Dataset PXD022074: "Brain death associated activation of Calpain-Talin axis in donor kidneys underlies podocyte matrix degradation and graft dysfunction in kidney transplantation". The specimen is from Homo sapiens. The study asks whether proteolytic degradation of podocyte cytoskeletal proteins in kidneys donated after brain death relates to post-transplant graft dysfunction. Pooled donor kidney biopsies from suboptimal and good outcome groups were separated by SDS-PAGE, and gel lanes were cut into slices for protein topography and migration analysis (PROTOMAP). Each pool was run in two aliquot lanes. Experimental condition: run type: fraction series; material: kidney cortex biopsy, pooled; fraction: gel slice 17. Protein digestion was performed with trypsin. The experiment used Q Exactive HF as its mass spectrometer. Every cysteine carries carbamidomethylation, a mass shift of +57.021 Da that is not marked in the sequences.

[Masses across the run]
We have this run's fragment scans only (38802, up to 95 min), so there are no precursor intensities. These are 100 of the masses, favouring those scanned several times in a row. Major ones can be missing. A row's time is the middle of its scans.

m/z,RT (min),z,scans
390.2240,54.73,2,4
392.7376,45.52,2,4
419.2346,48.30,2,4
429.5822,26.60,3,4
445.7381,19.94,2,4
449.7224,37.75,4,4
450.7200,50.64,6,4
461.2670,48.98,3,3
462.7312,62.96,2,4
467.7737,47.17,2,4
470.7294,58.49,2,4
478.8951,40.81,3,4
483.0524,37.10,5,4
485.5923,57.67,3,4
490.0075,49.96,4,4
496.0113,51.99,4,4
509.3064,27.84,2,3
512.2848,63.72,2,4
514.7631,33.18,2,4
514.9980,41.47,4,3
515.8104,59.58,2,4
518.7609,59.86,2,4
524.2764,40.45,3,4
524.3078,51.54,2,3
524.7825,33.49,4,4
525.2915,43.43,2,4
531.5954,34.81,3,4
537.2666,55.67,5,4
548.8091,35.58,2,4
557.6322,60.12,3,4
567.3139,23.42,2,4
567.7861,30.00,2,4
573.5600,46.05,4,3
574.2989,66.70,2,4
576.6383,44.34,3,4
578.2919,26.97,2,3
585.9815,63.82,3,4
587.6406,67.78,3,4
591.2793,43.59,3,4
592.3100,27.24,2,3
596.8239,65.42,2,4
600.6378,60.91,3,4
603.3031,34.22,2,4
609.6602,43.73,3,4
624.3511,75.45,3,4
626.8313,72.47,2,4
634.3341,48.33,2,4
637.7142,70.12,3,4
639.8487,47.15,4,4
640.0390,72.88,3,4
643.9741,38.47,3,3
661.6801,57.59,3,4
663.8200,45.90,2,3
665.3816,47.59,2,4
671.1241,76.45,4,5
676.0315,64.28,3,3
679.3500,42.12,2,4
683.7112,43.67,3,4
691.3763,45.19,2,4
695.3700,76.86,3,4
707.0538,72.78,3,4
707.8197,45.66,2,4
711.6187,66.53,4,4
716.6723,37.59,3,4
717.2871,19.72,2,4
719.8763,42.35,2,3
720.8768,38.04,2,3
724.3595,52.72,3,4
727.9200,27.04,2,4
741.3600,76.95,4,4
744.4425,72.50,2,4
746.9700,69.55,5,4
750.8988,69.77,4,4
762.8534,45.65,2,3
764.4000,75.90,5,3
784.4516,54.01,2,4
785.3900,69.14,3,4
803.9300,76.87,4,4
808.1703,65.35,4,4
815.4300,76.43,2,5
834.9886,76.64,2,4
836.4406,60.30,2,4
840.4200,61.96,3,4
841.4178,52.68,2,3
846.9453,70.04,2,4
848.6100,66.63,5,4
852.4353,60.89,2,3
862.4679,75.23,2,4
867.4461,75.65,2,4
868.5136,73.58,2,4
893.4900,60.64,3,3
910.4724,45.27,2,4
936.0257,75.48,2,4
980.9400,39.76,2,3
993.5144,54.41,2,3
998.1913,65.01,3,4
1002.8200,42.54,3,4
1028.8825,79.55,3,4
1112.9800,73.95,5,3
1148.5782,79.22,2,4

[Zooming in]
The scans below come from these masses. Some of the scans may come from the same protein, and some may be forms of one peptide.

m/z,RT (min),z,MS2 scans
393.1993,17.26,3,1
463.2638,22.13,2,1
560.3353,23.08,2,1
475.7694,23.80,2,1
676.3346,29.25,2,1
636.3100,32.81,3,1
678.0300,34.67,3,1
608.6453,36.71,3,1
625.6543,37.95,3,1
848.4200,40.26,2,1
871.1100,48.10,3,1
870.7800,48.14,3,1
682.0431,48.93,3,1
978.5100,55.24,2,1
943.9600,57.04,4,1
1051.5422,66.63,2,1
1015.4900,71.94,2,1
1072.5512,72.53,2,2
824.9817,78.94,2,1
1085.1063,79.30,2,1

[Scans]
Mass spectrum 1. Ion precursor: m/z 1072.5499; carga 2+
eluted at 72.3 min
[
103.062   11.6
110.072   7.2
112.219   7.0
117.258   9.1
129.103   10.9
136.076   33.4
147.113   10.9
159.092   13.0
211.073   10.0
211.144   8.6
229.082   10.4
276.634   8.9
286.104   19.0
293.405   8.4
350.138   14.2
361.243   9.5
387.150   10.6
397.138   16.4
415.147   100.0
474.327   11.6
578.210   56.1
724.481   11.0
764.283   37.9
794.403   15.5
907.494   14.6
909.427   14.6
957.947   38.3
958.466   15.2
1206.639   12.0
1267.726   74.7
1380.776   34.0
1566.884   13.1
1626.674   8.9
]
Peak identities: 110.072: immonium H, 129.103: y(1)-H2O, 136.076: immonium Y, 147.113: y(1), 159.092: immonium W, 211.073: b(2)-H2O, 229.082: b(2), 286.104: b(3), 361.243: y(3), 387.150: a(4), 397.138: b(4)-H2O, 415.147: b(4), 474.327: y(4), 578.210: b(5), 724.481: y(6), 764.283: b(6), 1267.726: y(11), 1566.884: y(13)
First choice: (+42.01)-ADGEYWLGLQNMHLLTLK, probability 0.90

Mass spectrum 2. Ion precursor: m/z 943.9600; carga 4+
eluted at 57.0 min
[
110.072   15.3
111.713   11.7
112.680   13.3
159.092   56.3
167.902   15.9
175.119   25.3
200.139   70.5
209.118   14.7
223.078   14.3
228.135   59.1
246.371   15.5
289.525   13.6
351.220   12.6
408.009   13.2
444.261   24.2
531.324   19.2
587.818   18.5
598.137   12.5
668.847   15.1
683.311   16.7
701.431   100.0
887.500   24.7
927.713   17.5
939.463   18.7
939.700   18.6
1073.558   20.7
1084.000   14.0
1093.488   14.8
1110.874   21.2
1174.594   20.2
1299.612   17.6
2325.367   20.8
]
Peak identities: 110.072: immonium H, 159.092: immonium W, 175.119: y(1), 200.139: a(2), 228.135: b(2), 351.220: y(6)^2+, 444.261: y(7)^2+, 531.324: y(4), 587.818: y(10)^2+, 701.431: y(6), 887.500: y(7), 927.713: precursor-CH4SO^4+, 939.463: precursor-NH3^4+, 1073.558: y(9), 1084.000: b(19)-NH3^2+, 1299.612: b(23)^2+
First choice: NLSQILSDREEIAHNM(+15.99)QSTLDDATDAWGIKVER with an M+1 precursor, probability 0.30 / NLSQILSDREEIAHN(+0.98)M(+15.99)QSTLDDATDAWGIKVER, probability 0.20 / NLSQILSDREEIAHNM(+15.99)Q(+0.98)STLDDATDAWGIKVER, probability 0.05
Either deamidation, or the instrument picked a heavier isotope.

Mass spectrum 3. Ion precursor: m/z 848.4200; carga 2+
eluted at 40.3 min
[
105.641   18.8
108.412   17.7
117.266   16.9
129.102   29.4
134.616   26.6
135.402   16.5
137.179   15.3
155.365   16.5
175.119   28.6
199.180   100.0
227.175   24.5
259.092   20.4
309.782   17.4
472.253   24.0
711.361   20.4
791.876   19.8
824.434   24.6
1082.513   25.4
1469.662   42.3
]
Peak identities: 175.119: y(1), 199.180: a(2), 227.175: b(2), 259.092: internal EE, 711.361: y(5), 791.876: y(12)^2+, 1469.662: y(11)
First choice: IIEEEEEINYMKR, probability 0.99

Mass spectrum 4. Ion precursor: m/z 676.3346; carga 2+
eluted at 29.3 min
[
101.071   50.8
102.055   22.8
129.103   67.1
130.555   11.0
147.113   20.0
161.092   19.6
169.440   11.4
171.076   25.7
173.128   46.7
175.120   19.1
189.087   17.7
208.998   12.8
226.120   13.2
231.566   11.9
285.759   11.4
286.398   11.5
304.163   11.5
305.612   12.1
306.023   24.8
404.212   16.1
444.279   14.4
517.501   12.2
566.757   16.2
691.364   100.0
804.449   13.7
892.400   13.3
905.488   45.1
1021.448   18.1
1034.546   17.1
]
Peak identities: 101.071: immonium Q, 102.055: immonium E, 129.103: y(1)-H2O, 147.113: y(1), 161.092: a(2), 171.076: b(2)-H2O, 189.087: b(2), 404.212: y(3), 691.364: y(6), 804.449: y(7), 905.488: y(8), 1034.546: y(9)
First choice: TSEETISTVQEK, probability 0.99

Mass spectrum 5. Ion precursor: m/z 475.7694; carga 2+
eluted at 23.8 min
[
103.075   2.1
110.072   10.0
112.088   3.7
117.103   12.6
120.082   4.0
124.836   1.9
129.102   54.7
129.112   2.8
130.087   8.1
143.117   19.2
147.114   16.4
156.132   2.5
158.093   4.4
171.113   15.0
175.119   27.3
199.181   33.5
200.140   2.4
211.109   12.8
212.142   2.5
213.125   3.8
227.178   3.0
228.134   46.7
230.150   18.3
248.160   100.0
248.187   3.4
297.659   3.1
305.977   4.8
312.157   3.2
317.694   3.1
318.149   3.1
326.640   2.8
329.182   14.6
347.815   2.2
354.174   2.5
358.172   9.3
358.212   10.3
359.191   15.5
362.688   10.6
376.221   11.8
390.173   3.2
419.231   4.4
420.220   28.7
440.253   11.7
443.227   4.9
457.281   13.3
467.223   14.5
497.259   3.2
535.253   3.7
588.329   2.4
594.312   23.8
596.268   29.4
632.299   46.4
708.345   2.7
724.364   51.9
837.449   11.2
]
Peak identities: 112.088: immonium R-NH3, 129.112: immonium R, 158.093: y(1)-NH3, 175.119: y(1), 199.181: a(2), 227.178: b(2), 354.174: y(5)-NH3^2+, 362.688: y(5)^2+, 419.231: y(6)^2+, 467.223: y(3), 596.268: y(4), 724.364: y(5), 837.449: y(6)
First choice: IIKEYER, probability 0.95

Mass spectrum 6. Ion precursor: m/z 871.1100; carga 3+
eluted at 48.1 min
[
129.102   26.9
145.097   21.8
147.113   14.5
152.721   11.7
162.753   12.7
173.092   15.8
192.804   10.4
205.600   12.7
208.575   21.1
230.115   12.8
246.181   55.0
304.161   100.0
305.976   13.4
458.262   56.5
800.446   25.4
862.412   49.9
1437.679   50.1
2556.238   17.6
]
Peak identities: 129.102: y(1)-H2O, 145.097: a(2), 147.113: y(1), 173.092: b(2), 230.115: b(3), 246.181: y(2), 458.262: y(4), 800.446: y(7)
First choice: TAGTAPSGAHTEPWTFVVVKDPDVK with an M+1 precursor, probability 0.90

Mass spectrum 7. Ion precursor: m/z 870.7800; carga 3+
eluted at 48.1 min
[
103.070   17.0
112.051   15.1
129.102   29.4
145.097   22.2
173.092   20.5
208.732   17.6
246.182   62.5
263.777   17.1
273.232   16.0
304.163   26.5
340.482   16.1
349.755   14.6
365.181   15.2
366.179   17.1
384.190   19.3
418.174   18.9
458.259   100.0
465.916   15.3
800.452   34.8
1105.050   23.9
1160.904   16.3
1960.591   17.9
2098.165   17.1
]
Peak identities: 129.102: y(1)-H2O, 145.097: a(2), 173.092: b(2), 246.182: y(2), 384.190: b(5)-H2O, 458.259: y(4), 800.452: y(7), 1105.050: y(20)^2+
First choice: TAGTAPSGAHTEPWTFVVVKDPDVK, probability 0.60

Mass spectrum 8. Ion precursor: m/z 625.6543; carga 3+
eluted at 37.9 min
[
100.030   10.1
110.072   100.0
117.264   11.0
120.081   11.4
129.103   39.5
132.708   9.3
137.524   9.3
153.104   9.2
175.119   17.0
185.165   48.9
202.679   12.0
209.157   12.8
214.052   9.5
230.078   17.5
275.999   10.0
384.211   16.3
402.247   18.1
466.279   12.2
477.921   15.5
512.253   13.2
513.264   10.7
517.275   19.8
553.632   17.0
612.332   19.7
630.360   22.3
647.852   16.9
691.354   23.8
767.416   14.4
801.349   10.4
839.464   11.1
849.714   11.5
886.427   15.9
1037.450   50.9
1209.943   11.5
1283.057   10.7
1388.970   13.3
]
Peak identities: 110.072: immonium H, 175.119: y(1), 384.211: y(6)^2+, 402.247: y(3), 517.275: y(4), 553.632: y(16)^3+, 612.332: y(11)^2+, 630.360: y(5), 647.852: y(12)^2+, 767.416: y(6)
First choice: TDAGVHALSNAAHLDVQR, probability 0.90

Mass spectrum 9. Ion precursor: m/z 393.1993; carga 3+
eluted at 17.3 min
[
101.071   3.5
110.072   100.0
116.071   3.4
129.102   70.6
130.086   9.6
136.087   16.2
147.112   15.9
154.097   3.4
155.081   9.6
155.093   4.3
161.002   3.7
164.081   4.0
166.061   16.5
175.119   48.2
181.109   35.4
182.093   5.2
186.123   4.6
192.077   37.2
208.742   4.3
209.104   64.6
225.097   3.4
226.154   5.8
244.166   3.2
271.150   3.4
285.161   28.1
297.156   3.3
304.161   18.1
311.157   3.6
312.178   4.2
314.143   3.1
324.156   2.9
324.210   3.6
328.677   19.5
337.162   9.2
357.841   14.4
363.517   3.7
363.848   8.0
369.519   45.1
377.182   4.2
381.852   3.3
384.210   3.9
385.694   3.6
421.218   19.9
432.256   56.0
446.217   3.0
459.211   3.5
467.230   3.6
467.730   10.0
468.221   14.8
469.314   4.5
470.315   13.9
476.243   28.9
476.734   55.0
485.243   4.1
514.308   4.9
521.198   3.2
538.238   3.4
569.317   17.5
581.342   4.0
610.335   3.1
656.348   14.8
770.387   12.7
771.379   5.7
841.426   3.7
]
Peak identities: 101.071: immonium Q, 110.072: immonium H, 175.119: y(1), 181.109: a(2), 209.104: b(2), 225.097: internal SH, 285.161: y(4)^2+, 304.161: y(2), 314.143: internal QAN, 328.677: y(5)^2+, 337.162: b(3), 369.519: y(9)^3+, 377.182: y(6)-NH3^2+, 385.694: y(6)^2+, 421.218: y(7)^2+, 432.256: y(3), 476.243: y(8)-H2O^2+, 476.734: y(8)-NH3^2+, 485.243: y(8)^2+, 569.317: y(4), 656.348: y(5), 770.387: y(6), 841.426: y(7)
First choice: AHQANSHKER, probability 0.99

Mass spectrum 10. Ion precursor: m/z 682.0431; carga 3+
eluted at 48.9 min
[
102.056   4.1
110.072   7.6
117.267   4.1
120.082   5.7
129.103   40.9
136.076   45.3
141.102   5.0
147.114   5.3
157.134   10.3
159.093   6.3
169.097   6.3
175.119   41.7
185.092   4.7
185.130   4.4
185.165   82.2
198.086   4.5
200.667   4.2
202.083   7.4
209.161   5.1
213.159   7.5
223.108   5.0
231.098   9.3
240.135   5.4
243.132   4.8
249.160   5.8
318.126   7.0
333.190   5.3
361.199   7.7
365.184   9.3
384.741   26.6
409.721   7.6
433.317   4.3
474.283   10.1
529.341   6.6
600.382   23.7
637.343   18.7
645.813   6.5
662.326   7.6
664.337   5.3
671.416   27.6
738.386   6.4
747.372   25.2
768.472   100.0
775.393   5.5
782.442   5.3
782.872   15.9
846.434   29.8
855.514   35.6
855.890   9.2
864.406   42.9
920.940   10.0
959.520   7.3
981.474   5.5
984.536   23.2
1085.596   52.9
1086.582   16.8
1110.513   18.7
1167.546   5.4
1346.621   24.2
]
Peak identities: 102.056: immonium E, 141.102: internal PA-CO, 157.134: a(2), 169.097: internal PA, 175.119: y(1), 185.092: internal SP, 185.130: b(2), 185.165: internal VI-CO, 213.159: internal VI, 231.098: internal TE, 240.135: internal PAA, 365.184: b(7)-H2O^2+, 384.741: y(7)^2+, 529.341: y(4), 600.382: y(5), 671.416: y(6), 747.372: b(7), 768.472: y(7), 782.442: b(8)-CH4SO, 846.434: b(8), 855.514: y(8), 959.520: b(9), 984.536: y(9), 1085.596: y(10)
First choice: ALKEASM(+15.99)VITESPAALQLR, probability 0.99

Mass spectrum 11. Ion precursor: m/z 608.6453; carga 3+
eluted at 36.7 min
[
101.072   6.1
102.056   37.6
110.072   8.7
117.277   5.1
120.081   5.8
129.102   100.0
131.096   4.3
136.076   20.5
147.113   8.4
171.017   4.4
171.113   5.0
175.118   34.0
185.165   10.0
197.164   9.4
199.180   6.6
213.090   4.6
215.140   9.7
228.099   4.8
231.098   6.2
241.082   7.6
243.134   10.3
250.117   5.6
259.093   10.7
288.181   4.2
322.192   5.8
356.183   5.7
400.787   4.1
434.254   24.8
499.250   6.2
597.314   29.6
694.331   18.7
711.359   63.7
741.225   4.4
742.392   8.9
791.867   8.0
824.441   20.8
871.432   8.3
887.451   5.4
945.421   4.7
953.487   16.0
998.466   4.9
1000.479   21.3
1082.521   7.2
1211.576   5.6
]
Compared with scan 3, the neutral mass is about 128.09 Da heavier. The peaks in common include scan 3's y(1), y(5) and y(12)^2+.
Peak identities: 102.056: immonium E, 136.076: immonium Y, 175.118: y(1), 215.140: internal IE-CO, 231.098: internal EE-CO, 241.082: internal EE-H2O, 243.134: internal IE, 259.093: internal EE, 356.183: y(5)^2+, 434.254: y(3), 597.314: y(4), 694.331: y(5)-NH3, 711.359: y(5), 742.392: b(6), 791.867: y(12)^2+, 824.441: y(6), 871.432: b(7), 953.487: y(7), 1000.479: b(8), 1082.521: y(8), 1211.576: y(9)
First choice: KIIEEEEEINYMKR, probability 0.99

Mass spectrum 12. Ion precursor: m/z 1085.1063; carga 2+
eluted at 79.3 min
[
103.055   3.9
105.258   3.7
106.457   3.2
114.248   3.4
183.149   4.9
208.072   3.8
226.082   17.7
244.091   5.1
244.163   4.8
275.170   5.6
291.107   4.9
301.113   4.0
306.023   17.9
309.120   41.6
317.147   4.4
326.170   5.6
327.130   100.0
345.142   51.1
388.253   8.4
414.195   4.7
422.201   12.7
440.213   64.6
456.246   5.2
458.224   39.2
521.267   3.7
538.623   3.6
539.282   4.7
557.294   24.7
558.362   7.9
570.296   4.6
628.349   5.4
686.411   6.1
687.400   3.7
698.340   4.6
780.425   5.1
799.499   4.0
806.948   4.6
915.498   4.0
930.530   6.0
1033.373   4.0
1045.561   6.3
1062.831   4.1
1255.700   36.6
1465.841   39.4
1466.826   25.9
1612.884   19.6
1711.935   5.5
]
Peak identities: 226.082: b(2)-H2O, 244.091: b(2), 275.170: y(3), 317.147: a(3), 326.170: internal PID, 327.130: b(3)-H2O, 345.142: b(3), 388.253: y(4), 440.213: b(4)-H2O, 458.224: b(4), 539.282: b(5)-H2O, 557.294: b(5), 558.362: y(6), 570.296: internal PIDML, 628.349: y(12)^2+, 686.411: y(7), 799.499: y(8), 806.948: y(15)^2+, 930.530: y(9), 1045.561: y(10), 1255.700: y(12), 1465.841: y(14), 1612.884: y(15)
First choice: (+42.01)-NSTIVFPLPIDMLQGIIGAK, probability 0.90

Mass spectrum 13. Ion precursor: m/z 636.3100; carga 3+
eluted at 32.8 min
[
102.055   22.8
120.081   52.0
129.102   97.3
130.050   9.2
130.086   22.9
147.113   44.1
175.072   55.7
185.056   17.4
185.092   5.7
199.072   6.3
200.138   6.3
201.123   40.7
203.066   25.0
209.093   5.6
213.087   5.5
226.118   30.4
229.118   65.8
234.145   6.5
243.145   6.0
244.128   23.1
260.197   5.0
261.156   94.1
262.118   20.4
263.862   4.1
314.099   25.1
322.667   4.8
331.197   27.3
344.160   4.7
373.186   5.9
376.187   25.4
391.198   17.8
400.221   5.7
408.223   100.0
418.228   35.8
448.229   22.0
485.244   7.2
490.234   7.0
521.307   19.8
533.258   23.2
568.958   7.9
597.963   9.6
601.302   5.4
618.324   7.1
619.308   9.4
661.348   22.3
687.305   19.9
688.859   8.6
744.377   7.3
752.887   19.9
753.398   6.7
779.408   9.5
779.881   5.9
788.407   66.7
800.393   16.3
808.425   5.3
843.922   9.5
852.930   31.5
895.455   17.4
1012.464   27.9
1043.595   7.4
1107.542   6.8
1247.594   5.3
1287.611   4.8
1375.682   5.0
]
Peak identities: 102.055: immonium E, 120.081: immonium F, 129.102: y(1)-H2O, 130.086: y(1)-NH3, 147.113: y(1), 175.072: a(2), 185.056: b(2)-H2O, 185.092: internal SP, 203.066: b(2), 213.087: internal PD, 234.145: y(2), 244.128: internal KD, 314.099: b(3)-H2O, 322.667: y(6)-NH3^2+, 331.197: y(3), 344.160: b(6)^2+, 391.198: internal FKD, 400.221: y(4)-H2O, 418.228: y(4), 448.229: y(8)^2+, 485.244: internal EAQR, 533.258: y(5), 568.958: y(15)^3+, 597.963: y(16)^3+, 661.348: y(6), 687.305: b(6), 688.859: y(12)^2+, 744.377: y(13)-NH3^2+, 752.887: y(13)^2+, 779.408: y(14)-H2O^2+, 788.407: y(14)^2+, 800.393: b(7), 808.425: y(7), 843.922: y(15)-H2O^2+, 852.930: y(15)^2+, 895.455: y(8), 1012.464: b(9), 1107.542: y(10)
First choice: DSEAQRLPDSFKDSPSK, probability 0.99

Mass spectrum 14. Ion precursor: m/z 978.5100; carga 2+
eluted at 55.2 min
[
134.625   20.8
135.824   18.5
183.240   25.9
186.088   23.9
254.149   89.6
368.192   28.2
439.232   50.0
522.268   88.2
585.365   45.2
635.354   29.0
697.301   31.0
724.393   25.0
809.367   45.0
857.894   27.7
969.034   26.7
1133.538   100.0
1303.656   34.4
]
Peak identities: 186.088: internal NA, 254.149: b(2), 368.192: b(3), 439.232: b(4), 522.268: b(5)-H2O, 635.354: b(6)-H2O, 724.393: b(7), 1133.538: y(11), 1303.656: y(13)
First choice: (+26.02)-VQNATLAVANITNADSATR, probability 0.40

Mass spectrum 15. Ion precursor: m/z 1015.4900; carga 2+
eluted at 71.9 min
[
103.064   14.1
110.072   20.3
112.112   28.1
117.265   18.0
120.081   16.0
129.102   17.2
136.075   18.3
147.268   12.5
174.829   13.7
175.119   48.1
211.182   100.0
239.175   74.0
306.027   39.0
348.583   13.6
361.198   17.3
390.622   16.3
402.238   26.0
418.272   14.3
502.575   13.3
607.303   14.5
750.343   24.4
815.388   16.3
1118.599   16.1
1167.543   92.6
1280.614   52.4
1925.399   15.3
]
Peak identities: 136.075: immonium Y, 175.119: y(1), 211.182: a(2), 239.175: b(2), 361.198: y(2), 402.238: b(3), 750.343: b(6), 1167.543: y(9)
First choice: (+26.02)-VLYSNM(+15.99)LGEENTYLWR, probability 0.40

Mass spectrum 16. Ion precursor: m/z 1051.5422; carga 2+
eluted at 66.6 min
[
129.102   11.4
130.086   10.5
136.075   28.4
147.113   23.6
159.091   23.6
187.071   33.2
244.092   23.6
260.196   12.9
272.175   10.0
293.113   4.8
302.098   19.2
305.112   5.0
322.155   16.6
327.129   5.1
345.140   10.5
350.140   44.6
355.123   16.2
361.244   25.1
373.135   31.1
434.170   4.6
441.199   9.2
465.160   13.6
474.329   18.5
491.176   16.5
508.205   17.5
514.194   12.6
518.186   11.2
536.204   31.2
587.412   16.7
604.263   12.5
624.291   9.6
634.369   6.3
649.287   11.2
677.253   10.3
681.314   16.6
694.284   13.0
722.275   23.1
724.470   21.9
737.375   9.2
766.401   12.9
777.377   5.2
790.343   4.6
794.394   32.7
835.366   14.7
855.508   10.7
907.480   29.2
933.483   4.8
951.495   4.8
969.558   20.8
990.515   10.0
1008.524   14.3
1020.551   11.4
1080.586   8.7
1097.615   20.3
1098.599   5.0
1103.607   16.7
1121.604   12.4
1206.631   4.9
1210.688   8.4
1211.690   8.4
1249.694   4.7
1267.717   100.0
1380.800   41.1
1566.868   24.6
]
Against scan 1, this peptide measures about 42.02 Da lighter. Shared peaks include that scan's y(1), y(3), y(4), y(6), y(11) and y(13). Shifted by that mass: scan 1's b(2) to 187.071, b(3) to 244.092, b(4) to 373.135, b(5) to 536.204, b(6) to 722.275.
Peak identities: 129.102: y(1)-H2O, 130.086: y(1)-NH3, 136.075: immonium Y, 147.113: y(1), 159.091: immonium W, 187.071: b(2), 244.092: b(3), 260.196: y(2), 293.113: internal EY, 302.098: internal DGE, 345.140: a(4), 355.123: b(4)-H2O, 361.244: y(3), 373.135: b(4), 465.160: internal DGEY, 474.329: y(4), 508.205: a(5), 518.186: b(5)-H2O, 536.204: b(5), 587.412: y(5), 634.369: y(11)^2+, 694.284: a(6), 722.275: b(6), 724.470: y(6), 835.366: b(7), 855.508: y(7), 969.558: y(8), 1080.586: y(9)-NH3, 1097.615: y(9), 1210.688: y(10), 1211.690: y(10) iso1, 1249.694: y(11)-H2O, 1267.717: y(11), 1380.800: y(12), 1566.868: y(13)
First choice: ADGEYWLGLQNMHLLTLK, probability 0.99

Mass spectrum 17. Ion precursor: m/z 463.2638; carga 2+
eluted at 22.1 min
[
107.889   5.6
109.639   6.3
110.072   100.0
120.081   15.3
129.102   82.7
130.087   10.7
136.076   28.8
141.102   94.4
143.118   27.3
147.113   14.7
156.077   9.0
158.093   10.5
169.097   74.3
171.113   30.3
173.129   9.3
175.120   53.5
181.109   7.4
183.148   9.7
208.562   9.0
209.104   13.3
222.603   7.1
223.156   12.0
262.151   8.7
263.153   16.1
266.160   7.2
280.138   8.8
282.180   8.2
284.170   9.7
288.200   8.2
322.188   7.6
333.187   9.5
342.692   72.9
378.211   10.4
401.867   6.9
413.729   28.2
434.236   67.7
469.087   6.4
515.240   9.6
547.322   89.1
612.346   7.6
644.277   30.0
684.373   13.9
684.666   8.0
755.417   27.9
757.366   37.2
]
Peak identities: 110.072: immonium H, 143.118: a(2), 158.093: y(1)-NH3, 171.113: b(2), 175.120: y(1), 181.109: internal AH-CO, 209.104: internal AH, 280.138: internal AAH, 322.188: internal AHI, 333.187: y(3), 342.692: y(6)^2+, 378.211: y(7)^2+, 413.729: y(8)^2+, 434.236: y(4), 547.322: y(5), 684.373: y(6), 755.417: y(7)
First choice: VAAHITGTR, probability 0.99

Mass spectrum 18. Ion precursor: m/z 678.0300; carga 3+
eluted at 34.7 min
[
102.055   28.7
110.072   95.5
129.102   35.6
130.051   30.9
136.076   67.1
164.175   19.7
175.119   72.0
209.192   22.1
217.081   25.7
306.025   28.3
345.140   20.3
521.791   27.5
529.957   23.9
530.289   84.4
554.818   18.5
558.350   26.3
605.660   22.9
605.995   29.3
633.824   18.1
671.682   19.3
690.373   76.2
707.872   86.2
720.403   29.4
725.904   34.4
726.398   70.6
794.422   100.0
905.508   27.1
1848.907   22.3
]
Peak identities: 110.072: immonium H, 175.119: y(1), 217.081: b(2), 345.140: b(4), 558.350: y(4), 605.660: y(17)^3+, 605.995: y(17)^3+ iso1, 671.682: precursor-H2O^3+, 690.373: y(12)^2+, 725.904: y(13)^2+, 794.422: y(14)^2+, 905.508: y(7)-H2O
First choice: TDAGVHALSNAAHLDVQRR with an M+1 precursor, probability 0.90

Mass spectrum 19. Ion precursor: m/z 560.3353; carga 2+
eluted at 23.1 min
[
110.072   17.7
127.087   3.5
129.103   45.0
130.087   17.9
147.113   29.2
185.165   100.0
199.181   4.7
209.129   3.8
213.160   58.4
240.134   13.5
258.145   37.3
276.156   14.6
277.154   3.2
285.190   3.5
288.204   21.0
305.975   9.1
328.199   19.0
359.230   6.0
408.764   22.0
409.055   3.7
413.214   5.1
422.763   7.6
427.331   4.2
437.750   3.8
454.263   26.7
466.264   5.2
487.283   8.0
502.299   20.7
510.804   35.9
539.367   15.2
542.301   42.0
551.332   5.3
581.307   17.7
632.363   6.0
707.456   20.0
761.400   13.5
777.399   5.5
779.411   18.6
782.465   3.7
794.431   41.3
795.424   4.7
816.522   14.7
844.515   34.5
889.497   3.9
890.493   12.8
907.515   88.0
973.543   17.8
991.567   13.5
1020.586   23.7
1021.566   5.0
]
Peak identities: 110.072: immonium H, 129.103: y(1)-H2O, 130.087: y(1)-NH3, 147.113: y(1), 185.165: a(2), 213.160: b(2), 258.145: y(2)-H2O, 276.156: y(2), 413.214: y(3), 422.763: b(8)^2+, 454.263: y(8)^2+, 487.283: b(9)^2+, 510.804: y(9)^2+, 539.367: b(5), 551.332: precursor-H2O^2+, 581.307: y(5), 707.456: b(7), 777.399: y(7)-NH3, 794.431: y(7), 816.522: a(8), 844.515: b(8), 889.497: y(8)-H2O, 890.493: y(8)-NH3, 907.515: y(8), 1020.586: y(9)
First choice: VLLGRPAHEK, probability 0.99

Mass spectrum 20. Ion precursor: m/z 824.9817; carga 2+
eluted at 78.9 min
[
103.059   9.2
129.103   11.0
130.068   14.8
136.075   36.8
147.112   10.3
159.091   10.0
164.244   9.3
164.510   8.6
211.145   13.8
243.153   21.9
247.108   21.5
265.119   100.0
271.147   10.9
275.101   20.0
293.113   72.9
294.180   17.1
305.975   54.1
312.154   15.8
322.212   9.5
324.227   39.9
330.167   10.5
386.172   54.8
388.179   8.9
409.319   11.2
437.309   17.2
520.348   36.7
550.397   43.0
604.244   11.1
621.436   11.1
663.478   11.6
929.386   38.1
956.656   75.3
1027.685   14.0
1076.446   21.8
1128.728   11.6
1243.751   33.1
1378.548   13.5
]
Peak identities: 129.103: y(1)-H2O, 136.075: immonium Y, 147.112: y(1), 211.145: internal PI, 265.119: a(2), 275.101: b(2)-H2O, 293.113: b(2), 294.180: y(2), 312.154: internal LDT-H2O, 324.227: internal PIL, 330.167: internal LDT, 437.309: internal PILI, 520.348: y(4), 550.397: internal PILIL, 663.478: internal PILILI, 956.656: y(8), 1027.685: y(9), 1128.728: y(10), 1243.751: y(11)
First choice: EYLDTAPILILIFK, probability 0.99

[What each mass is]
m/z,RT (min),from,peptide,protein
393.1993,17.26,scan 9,AHQANSHKER,UNG
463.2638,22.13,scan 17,VAAHITGTR,TNFSF10
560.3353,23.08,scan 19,VLLGRPAHEK,IYD
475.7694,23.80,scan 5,IIKEYER,STOM (or a close relative)
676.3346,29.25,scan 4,TSEETISTVQEK,TNFSF10
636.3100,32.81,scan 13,DSEAQRLPDSFKDSPSK,STOM
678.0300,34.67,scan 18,TDAGVHALSNAAHLDVQRR with an M+1 precursor,PUSL1
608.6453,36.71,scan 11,KIIEEEEEINYMKR,IYD
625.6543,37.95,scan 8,TDAGVHALSNAAHLDVQR,PUSL1
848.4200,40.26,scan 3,IIEEEEEINYMKR,IYD
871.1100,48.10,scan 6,TAGTAPSGAHTEPWTFVVVKDPDVK with an M+1 precursor,IYD
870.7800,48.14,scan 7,TAGTAPSGAHTEPWTFVVVKDPDVK (uncertain),"IYD, if the peptide is right"
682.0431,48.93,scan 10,ALKEASM(+15.99)VITESPAALQLR,STOM
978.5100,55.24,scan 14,(+26.02)-VQNATLAVANITNADSATR (only a guess),"STOM, if the peptide is right"
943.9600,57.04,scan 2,NLSQILSDREEIAHNM(+15.99)QSTLDDATDAWGIKVER with an M+1 precursor (only a guess),"STOM, if the peptide is right"
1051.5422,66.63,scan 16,ADGEYWLGLQNMHLLTLK,MFAP4
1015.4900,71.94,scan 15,(+26.02)-VLYSNM(+15.99)LGEENTYLWR (only a guess),"SLC25A3, if the peptide is right"
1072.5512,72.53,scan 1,(+42.01)-ADGEYWLGLQNMHLLTLK,MFAP4
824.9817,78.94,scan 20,EYLDTAPILILIFK,IYD
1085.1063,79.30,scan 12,(+42.01)-NSTIVFPLPIDMLQGIIGAK,STOM

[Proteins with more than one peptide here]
- Scans 3, 6, 11, 19 and 20: 5 peptides of Iodotyrosine deiodinase 1 (IYD, Q6PHW0). These scans cover residues 122-146, 151-164, 183-196 and 249-258 of its 289 residues. Scan 7 may belong here too.
- Scans 4 and 17: 2 peptides of Tumor necrosis factor ligand superfamily member 10 (TNFSF10, P50591). These scans cover residues 95-106 and 122-130 of its 281 residues.
- Scans 5, 10, 12 and 13: 4 peptides of Stomatin (STOM, P27105). These scans cover residues 9-25, 56-62, 233-251 and 264-283 of its 288 residues. 1 of the peptides could also come from a close relative. Scans 2 and 14 may belong here too.
- Scans 8 and 18: 2 peptides of tRNA pseudouridine synthase-like 1 (PUSL1, Q8N0Z8). These scans cover residues 65-83 of its 303 residues.